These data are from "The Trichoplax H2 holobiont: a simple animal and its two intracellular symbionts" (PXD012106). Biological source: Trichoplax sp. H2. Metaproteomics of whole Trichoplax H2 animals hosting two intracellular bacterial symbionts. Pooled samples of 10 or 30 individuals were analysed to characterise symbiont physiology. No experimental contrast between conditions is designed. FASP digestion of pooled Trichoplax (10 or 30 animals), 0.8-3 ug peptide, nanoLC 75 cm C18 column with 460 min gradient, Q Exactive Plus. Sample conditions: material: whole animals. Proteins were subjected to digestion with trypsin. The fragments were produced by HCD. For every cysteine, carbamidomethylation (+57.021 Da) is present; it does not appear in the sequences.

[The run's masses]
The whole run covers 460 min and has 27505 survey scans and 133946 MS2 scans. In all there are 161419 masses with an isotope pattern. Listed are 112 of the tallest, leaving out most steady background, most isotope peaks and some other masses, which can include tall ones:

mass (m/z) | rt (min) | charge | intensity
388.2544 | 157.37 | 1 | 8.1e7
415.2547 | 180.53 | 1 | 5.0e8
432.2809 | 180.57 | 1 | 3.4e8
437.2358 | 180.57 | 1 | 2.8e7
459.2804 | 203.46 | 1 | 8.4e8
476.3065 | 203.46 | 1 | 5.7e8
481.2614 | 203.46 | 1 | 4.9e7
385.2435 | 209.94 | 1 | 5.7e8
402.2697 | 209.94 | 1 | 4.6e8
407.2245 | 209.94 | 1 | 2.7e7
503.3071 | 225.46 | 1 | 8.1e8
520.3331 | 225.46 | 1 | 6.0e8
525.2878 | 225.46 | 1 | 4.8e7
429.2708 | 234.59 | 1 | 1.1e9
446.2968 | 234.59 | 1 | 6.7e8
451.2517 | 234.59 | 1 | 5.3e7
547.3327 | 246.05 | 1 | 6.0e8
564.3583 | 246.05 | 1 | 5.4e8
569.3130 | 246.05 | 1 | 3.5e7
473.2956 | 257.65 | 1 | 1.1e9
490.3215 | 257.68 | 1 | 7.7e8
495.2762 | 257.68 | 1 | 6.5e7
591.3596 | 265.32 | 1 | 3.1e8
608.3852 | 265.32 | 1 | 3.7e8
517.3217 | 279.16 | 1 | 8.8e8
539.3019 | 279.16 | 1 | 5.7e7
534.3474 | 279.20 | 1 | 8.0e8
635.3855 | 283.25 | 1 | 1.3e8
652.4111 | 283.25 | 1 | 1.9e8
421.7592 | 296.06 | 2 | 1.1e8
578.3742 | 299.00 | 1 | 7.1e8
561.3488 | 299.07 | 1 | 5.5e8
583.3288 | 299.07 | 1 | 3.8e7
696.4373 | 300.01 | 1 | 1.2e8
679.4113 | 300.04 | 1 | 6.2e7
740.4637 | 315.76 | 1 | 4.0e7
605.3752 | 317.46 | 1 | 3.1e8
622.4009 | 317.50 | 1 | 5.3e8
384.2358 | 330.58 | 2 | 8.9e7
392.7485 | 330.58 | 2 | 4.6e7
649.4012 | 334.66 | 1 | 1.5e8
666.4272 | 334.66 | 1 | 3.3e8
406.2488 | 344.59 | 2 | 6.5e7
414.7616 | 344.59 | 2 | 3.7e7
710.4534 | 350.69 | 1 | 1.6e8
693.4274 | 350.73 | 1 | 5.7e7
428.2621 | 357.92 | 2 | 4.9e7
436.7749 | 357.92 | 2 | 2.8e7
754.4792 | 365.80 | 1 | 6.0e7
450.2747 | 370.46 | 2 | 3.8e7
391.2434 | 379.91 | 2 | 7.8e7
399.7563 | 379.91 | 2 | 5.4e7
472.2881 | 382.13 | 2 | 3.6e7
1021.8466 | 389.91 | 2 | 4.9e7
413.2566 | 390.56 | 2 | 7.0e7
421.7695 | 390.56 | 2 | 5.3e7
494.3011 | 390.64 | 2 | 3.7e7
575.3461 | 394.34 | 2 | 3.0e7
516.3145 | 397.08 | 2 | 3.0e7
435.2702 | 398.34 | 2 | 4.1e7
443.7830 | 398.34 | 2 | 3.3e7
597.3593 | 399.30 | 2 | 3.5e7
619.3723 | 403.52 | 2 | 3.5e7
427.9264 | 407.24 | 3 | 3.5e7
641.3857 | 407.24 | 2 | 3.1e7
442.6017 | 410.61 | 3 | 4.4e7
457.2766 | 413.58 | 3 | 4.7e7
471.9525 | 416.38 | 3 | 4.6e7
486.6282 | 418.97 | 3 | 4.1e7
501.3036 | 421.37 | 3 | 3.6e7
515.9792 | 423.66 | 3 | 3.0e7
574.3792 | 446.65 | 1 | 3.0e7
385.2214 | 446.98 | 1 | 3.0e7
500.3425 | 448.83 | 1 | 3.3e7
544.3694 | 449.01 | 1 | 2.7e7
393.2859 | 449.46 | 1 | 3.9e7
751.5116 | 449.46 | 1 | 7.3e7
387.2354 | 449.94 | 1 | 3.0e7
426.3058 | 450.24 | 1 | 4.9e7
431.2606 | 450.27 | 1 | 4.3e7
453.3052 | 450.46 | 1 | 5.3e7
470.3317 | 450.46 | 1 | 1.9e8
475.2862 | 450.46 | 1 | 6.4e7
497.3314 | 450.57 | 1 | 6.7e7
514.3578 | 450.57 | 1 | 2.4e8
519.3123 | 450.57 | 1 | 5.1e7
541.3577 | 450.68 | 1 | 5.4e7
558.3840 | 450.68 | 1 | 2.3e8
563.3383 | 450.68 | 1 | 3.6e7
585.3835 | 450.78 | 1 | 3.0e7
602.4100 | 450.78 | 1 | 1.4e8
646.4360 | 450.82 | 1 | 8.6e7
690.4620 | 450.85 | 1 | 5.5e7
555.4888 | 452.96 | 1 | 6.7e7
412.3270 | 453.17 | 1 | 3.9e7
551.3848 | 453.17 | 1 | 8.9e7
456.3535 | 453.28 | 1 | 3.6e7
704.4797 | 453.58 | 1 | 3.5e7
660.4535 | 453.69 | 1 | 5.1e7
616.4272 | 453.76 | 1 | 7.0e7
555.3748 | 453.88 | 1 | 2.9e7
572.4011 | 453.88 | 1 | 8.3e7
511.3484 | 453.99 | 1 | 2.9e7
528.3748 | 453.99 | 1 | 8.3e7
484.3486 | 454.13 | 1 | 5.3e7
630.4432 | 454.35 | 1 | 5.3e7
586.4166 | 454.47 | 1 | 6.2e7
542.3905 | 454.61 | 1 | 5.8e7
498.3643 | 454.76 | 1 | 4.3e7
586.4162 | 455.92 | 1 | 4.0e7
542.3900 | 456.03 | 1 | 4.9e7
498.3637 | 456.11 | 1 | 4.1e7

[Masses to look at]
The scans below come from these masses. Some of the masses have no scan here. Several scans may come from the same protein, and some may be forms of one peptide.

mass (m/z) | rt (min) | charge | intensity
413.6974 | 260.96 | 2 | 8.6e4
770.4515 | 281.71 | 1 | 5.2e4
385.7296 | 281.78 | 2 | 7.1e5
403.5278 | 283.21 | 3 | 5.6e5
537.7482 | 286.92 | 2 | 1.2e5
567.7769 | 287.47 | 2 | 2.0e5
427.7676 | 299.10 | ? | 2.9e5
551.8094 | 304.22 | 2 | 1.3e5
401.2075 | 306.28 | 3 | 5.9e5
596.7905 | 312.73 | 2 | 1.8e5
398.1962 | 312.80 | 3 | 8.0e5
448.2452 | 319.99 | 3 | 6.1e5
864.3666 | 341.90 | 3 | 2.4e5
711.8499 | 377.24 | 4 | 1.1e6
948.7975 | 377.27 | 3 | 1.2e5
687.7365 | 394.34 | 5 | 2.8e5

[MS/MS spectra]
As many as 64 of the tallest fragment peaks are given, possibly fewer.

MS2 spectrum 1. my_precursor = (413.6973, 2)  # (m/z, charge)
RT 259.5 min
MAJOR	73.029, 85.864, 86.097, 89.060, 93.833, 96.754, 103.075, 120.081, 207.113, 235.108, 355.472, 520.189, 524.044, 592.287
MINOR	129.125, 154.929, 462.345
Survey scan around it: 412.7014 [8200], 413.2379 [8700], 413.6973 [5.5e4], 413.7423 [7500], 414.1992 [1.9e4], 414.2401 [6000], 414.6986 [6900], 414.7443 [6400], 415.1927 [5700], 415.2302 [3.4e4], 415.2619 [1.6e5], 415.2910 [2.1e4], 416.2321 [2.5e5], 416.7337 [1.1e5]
Proposed peptide: unknown

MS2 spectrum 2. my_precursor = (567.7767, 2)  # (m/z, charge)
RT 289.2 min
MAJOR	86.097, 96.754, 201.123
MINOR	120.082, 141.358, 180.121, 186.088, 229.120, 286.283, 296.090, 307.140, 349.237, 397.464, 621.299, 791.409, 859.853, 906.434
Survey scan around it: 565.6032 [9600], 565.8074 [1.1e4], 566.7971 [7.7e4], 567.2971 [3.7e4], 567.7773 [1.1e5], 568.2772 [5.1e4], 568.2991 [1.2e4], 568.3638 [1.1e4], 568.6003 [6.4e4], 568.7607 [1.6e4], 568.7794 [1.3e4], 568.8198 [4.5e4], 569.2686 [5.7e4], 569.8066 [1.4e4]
Proposed peptide: DIDGINSLCK
Match confidence: 90%
Other contenders: none found
Peaks accounted for:
ion	m/z
imm. L/I	86.097
a2	201.123
b2	229.120
y2	307.140
y5	621.299
y7	791.409
y8	906.434

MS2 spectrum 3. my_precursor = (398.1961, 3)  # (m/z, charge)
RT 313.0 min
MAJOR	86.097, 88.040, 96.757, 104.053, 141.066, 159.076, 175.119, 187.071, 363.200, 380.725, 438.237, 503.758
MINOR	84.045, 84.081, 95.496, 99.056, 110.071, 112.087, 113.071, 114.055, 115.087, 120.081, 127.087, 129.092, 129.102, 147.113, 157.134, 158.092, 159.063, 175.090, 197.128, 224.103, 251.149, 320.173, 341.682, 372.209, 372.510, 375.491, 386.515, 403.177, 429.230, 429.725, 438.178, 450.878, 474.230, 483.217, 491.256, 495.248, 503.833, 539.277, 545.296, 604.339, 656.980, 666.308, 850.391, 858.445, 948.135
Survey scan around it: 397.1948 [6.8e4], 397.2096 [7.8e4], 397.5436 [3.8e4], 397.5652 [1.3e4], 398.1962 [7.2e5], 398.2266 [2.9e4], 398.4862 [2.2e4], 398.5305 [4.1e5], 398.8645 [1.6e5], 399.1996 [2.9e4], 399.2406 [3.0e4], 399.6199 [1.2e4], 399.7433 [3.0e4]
Proposed peptide: DAMDRLQSTR
Match confidence: 99%
Other contenders: none found
Peaks accounted for:
ion	m/z
imm. Q-NH3	84.045
imm. L/I	86.097
a1	88.040
imm. M	104.053
imm. R-NH3	112.087
y1-NH3	158.092
a2	159.076
y1	175.119
b2	187.071
y3	363.200
y6-NH3++	372.209
y6++	380.725
MDR internal	403.177
y7-H2O++	429.230
y7-NH3++	429.725
y7++	438.237
y4-NH3	474.230
y4	491.256
y8-NH3++	495.248
y8++	503.758
y9++	539.277
y5	604.339
y7-NH3	858.445

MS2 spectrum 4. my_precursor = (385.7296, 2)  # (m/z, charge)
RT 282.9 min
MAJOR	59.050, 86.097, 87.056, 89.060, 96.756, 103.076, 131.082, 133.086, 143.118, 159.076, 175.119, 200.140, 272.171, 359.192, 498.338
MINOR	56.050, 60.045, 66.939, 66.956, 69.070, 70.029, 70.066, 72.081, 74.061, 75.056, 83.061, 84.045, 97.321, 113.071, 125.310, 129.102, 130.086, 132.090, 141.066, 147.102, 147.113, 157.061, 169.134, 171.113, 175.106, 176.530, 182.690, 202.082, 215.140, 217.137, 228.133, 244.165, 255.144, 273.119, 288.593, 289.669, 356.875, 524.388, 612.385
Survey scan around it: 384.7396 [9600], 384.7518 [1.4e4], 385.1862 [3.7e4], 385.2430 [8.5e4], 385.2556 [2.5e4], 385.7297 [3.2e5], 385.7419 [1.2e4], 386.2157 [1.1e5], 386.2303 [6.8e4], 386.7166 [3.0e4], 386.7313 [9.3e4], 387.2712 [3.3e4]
Proposed peptide: ASNILPR
Match confidence: 95%
Other contenders: none found
Peaks accounted for:
ion	m/z
imm. S	60.045
imm. P	70.066
imm. L/I	86.097
imm. N	87.056
a2	131.082
b2-H2O	141.066
b2	159.076
y1	175.119
y2-NH3	255.144
y2	272.171
b3	273.119
y4	498.338
y5	612.385

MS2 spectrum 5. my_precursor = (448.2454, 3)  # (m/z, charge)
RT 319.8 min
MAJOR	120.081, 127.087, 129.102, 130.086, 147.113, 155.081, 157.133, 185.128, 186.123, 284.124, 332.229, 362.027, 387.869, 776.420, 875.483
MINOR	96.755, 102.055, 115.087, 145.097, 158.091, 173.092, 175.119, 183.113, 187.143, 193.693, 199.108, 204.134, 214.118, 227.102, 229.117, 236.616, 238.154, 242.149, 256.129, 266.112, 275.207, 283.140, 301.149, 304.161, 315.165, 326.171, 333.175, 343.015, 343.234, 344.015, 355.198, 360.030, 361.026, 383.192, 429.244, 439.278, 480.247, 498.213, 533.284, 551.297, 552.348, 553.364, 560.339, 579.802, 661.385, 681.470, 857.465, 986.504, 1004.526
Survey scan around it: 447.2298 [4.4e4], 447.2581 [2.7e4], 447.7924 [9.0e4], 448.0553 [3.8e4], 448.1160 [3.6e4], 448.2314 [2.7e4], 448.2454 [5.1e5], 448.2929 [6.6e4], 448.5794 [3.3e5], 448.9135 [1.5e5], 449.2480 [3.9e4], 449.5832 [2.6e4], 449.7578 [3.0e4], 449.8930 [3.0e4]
Proposed peptide: AIGPEVDTIN[Deamidated]GKK
Match confidence: 95%
Other contenders: none found
Peaks accounted for:
ion	m/z
imm. E	102.055
GP-CO internal	127.087
y1-H2O	129.102
y1-NH3	130.086
y1	147.113
GP internal	155.081
a2	157.133
b2	185.128
GK internal	186.123
PE-CO internal	199.108
PE internal	227.102
EV internal	229.117
b3	242.149
GPE-H2O internal	266.112
y2	275.207
GPE internal	284.124
N[Deamidated]GK internal	301.149
PEV internal	326.171
y3	332.229
GPEV internal	383.192
y8-H2O++	429.244
y10++	551.297
y5	560.339
y11++	579.802
y6	661.385
y7	776.420
y8-H2O	857.465
y8	875.483
y9	1004.526

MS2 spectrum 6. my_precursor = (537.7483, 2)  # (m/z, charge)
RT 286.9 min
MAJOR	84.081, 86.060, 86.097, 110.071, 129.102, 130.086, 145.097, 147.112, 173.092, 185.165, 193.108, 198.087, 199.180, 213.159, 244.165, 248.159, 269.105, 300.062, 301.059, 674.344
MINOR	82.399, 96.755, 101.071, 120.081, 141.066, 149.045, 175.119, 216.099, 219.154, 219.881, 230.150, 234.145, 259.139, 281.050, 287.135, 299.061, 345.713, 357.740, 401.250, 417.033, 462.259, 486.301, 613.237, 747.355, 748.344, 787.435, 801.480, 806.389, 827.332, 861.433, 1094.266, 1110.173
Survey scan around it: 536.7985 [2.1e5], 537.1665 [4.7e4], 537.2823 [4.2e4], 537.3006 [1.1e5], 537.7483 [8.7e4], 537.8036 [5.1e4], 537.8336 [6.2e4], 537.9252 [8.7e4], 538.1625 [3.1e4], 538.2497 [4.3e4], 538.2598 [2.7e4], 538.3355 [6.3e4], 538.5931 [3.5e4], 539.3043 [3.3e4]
Proposed peptide: HMTQDVDTK
Match confidence: 99%
Other contenders: none found
Peaks accounted for:
ion	m/z
imm. K-NH3	84.081
imm. Q	101.071
imm. H	110.071
y1-H2O	129.102
y1-NH3	130.086
y1	147.112
y2-H2O	230.150
y2	248.159
b2	269.105
y4	462.259
b5	613.237
y7	806.389
b7	827.332

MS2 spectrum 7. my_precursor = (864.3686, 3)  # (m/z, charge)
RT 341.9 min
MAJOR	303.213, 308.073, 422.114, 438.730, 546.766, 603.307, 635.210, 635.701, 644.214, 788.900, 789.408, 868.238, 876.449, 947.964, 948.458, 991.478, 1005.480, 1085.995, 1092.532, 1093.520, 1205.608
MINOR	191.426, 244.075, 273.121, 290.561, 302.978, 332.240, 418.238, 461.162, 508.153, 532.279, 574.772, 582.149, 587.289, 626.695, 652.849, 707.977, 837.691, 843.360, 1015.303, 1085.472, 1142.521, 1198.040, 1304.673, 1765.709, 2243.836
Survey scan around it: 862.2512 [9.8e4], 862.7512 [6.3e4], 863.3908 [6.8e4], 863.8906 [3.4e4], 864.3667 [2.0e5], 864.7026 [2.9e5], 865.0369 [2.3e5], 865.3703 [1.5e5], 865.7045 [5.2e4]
Proposed peptide: M[Oxidation]CNCDGNFGNTVLTDSGSLNDKR
Match confidence: 99%
Other contenders: none found
Peaks accounted for:
ion	m/z
b2-CH4SO	244.075
GNT internal	273.121
y2	303.213
b2	308.073
y3	418.238
b3	422.114
y8++	438.730
y4	532.279
y10++	546.766
b4	582.149
y11++	603.307
y12++	652.849
y15++	788.900
y7	789.408
b7	868.238
y8	876.449
y18++	947.964
y18++ 13C	948.458
y9	991.478
y19++	1005.480
b8	1015.303
y10	1092.532
y21++	1142.521
y11	1205.608
y12	1304.673

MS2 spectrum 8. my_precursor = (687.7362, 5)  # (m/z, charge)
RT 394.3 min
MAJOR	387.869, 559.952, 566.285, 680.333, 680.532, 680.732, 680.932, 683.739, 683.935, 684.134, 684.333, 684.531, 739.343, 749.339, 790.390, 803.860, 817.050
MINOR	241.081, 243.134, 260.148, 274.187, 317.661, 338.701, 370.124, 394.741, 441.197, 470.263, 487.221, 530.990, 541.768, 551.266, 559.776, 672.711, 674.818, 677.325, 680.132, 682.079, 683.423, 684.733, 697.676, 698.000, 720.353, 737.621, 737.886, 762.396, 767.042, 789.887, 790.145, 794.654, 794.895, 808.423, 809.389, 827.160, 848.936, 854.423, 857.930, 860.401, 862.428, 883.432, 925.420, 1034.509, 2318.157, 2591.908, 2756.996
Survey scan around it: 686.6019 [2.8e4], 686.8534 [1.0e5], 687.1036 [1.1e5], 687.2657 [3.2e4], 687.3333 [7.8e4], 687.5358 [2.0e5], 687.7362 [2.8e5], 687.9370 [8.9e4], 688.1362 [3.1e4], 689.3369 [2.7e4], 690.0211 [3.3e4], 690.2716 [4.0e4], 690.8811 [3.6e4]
Proposed peptide: unknown

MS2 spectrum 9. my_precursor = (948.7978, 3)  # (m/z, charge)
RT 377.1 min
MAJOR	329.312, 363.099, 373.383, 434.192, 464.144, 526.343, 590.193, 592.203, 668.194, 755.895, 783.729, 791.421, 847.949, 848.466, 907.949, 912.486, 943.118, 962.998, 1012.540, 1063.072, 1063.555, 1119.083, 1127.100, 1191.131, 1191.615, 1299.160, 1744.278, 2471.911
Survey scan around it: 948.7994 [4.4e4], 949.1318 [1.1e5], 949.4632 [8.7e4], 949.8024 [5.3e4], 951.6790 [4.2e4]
Proposed peptide: CSDTQQTVTEIAHDRETLTVLPSSR
Match confidence: 90%
Other contenders: none found
Peaks accounted for:
ion	m/z
b3	363.099
b4	464.144
b5	592.203
y13++	755.895
y14++	791.421
y15++	847.949
y16++	912.486
p-NH3+++	943.118
y17++	962.998
y18++	1012.540
y19++	1063.072
y20++	1127.100
y21++	1191.131
y23++	1299.160

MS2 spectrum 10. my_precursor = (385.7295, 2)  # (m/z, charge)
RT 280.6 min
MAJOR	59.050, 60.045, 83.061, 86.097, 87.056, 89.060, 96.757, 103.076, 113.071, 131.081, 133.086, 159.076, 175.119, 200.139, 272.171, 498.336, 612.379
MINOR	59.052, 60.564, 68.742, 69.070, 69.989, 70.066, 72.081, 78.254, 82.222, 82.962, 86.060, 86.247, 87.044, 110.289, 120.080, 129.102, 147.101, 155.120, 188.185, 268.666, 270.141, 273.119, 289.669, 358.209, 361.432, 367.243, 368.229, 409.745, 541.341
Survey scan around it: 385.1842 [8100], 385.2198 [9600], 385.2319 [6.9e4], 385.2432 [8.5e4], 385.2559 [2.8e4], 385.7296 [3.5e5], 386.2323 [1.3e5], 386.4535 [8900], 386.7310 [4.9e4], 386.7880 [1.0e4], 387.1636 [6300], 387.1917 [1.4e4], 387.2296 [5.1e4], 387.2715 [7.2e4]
Same precursor as scan 4, but 2 min earlier. Recurring here: scan 4's b2, b3, y1, y2, y4 and y5.
Proposed peptide: ASNILPR
Match confidence: 95%
Other contenders: none found
Peaks accounted for:
ion	m/z
imm. S	60.045
imm. P	70.066
imm. L/I	86.097
imm. N	87.056
a2	131.081
b2	159.076
y1	175.119
y2	272.171
b3	273.119
y3-H2O	367.243
y3-NH3	368.229
y4	498.336
y5	612.379

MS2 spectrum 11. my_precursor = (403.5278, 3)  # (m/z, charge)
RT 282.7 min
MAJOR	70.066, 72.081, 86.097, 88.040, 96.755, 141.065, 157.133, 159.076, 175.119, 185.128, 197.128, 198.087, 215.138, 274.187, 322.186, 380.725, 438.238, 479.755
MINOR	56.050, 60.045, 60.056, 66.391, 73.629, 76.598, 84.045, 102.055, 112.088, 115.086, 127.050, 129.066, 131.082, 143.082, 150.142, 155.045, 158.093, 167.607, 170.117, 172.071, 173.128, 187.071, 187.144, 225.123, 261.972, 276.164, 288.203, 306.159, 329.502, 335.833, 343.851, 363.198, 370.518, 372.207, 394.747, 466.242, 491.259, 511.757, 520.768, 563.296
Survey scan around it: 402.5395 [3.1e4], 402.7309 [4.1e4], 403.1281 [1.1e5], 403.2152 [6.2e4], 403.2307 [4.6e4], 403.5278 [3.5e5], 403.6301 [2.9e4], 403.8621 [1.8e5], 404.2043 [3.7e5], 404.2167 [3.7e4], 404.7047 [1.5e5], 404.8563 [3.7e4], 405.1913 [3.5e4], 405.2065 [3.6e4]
Relative to scan 3, this peptide measures about 16.00 Da heavier. Shared peaks include scan 3's b2, y1, y3, y4, y6++ and y7++. Shifted by that mass, divided by the ion's charge: that scan's y8++ to 511.757.
Proposed peptide: DAM[Oxidation]DRLQSTR
Match confidence: 99%
Other contenders: none found
Peaks accounted for:
ion	m/z
imm. S	60.045
imm. Q-NH3	84.045
imm. L/I	86.097
a1	88.040
imm. R-NH3	112.088
y1-NH3	158.093
a2	159.076
y1	175.119
b2	187.071
y2	276.164
y3	363.198
y6-NH3++	372.207
y6++	380.725
y7++	438.238
y8-CH4SO++	479.755
y4	491.259
y8++	511.757

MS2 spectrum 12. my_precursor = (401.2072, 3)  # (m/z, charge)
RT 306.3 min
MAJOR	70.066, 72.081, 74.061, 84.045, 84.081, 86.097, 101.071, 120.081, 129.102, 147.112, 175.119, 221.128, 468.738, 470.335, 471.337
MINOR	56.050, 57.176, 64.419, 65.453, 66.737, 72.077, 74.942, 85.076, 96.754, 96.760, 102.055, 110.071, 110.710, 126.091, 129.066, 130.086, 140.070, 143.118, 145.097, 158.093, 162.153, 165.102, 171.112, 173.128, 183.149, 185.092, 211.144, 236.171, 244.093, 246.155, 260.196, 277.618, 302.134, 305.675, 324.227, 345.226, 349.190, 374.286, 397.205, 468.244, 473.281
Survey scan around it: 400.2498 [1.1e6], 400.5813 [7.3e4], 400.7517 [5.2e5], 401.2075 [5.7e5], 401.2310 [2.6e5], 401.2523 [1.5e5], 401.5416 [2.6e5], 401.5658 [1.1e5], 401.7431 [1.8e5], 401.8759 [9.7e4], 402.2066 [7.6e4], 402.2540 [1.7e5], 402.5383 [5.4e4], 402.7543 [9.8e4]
Proposed peptide: TFQQSHQVAR
Match confidence: 98%
Other contenders: none found
Peaks accounted for:
ion	m/z
imm. V	72.081
a1	74.061
imm. Q-NH3	84.045
imm. Q	101.071
imm. H	110.071
imm. F	120.081
VA-CO internal	143.118
y1-NH3	158.093
VA internal	171.112
y1	175.119
a2	221.128
y2	246.155
y5++	305.675
y3	345.226
y6++	349.190
y8-H2O++	468.244
y8-NH3++	468.738
y4	473.281

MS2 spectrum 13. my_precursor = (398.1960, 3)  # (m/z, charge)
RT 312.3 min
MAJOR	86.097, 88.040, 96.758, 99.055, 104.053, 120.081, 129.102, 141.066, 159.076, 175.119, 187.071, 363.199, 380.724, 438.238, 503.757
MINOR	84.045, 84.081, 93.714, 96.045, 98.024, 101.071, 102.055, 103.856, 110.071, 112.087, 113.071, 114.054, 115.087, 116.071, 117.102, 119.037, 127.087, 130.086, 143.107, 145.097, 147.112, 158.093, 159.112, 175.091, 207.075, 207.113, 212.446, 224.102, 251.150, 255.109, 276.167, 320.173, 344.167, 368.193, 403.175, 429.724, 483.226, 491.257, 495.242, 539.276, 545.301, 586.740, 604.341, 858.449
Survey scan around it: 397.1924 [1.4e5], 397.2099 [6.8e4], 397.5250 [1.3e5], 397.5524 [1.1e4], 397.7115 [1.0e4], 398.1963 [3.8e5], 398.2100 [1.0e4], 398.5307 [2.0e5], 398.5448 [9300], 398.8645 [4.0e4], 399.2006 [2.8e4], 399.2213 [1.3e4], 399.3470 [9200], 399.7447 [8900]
The same precursor as scan 3. The peaks in common include that scan's y1, y3, y4, y5, y6++, y7++, y8++ and y9++.
Proposed peptide: DAMDRLQSTR
Match confidence: 99%
Other contenders: none found
Peaks accounted for:
ion	m/z
imm. Q-NH3	84.045
imm. L/I	86.097
a1	88.040
imm. Q	101.071
imm. M	104.053
imm. R-NH3	112.087
y1-NH3	158.093
a2	159.076
y1	175.119
b2	187.071
y2	276.167
y3	363.199
y6++	380.724
MDR internal	403.175
y7-NH3++	429.724
y7++	438.238
y4	491.257
y8-NH3++	495.242
y8++	503.757
y9++	539.276
y5	604.341
y7-NH3	858.449

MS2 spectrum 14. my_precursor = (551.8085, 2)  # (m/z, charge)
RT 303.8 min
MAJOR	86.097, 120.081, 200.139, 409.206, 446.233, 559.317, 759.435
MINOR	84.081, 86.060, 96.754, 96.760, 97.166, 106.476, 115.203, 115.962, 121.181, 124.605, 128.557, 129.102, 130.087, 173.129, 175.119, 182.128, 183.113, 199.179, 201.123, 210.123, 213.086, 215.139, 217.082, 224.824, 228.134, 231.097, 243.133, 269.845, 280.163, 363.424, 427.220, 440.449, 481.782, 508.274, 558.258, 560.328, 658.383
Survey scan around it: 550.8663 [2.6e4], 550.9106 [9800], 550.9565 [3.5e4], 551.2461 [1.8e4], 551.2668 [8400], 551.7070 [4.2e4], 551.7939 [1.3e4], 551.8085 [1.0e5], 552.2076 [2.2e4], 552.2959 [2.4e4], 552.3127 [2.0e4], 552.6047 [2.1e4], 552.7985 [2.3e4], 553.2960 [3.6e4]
Proposed peptide: ETLTVLPSSR
Match confidence: 99%
Other contenders: none found
Peaks accounted for:
ion	m/z
imm. L/I	86.097
TV-CO internal	173.129
y1	175.119
TV-H2O internal	183.113
TV internal	201.123
b2-H2O	213.086
TL internal	215.139
b2	231.097
y5++	280.163
b4-H2O	427.220
y4	446.233
y5	559.317
y6	658.383
y7	759.435

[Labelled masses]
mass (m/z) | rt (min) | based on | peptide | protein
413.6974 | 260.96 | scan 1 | unassigned | -
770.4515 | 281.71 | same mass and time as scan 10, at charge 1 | ASNILPR | Uncharacterized protein (B3S8K5)
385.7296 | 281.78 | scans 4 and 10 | ASNILPR | Uncharacterized protein (B3S8K5)
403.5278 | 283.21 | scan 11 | DAM[Oxidation]DRLQSTR | Tetraspanin (B3S398)
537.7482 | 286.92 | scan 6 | HMTQDVDTK | Tetraspanin (B3S398)
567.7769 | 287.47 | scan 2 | DIDGINSLCK | Serpin domain-containing protein (B3S279)
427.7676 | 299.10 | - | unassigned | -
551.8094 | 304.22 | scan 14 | ETLTVLPSSR | Uncharacterized protein (B3S8K5)
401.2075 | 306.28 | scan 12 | TFQQSHQVAR | Uncharacterized protein (B3S8K5)
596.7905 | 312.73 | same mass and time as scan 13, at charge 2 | DAMDRLQSTR | Tetraspanin (B3S398)
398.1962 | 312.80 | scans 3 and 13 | DAMDRLQSTR | Tetraspanin (B3S398)
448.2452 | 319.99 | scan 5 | AIGPEVDTIN[Deamidated]GKK | Uncharacterized protein (B3S8K5)
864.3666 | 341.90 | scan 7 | M[Oxidation]CNCDGNFGNTVLTDSGSLNDKR | Uncharacterized protein (B3S8K5)
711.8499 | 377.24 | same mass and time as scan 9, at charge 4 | CSDTQQTVTEIAHDRETLTVLPSSR | Uncharacterized protein (B3S8K5)
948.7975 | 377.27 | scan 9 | CSDTQQTVTEIAHDRETLTVLPSSR | Uncharacterized protein (B3S8K5)
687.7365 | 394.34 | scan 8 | unassigned | -

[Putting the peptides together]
- Scans 3, 6, 11 and 13: 2 peptides of Tetraspanin (TRIADDRAFT_58643, B3S398, Trichoplax adhaerens). These scans cover residues 122-130 and 139-148 of its 265 residues.
- Scans 4, 5, 7, 9, 10, 12 and 14: 6 peptides of Uncharacterized protein (TRIADDRAFT_60571, B3S8K5, Trichoplax adhaerens). These scans cover residues 388-412, 511-533, 682-691, 795-801 and 1039-1051 of its 1055 residues.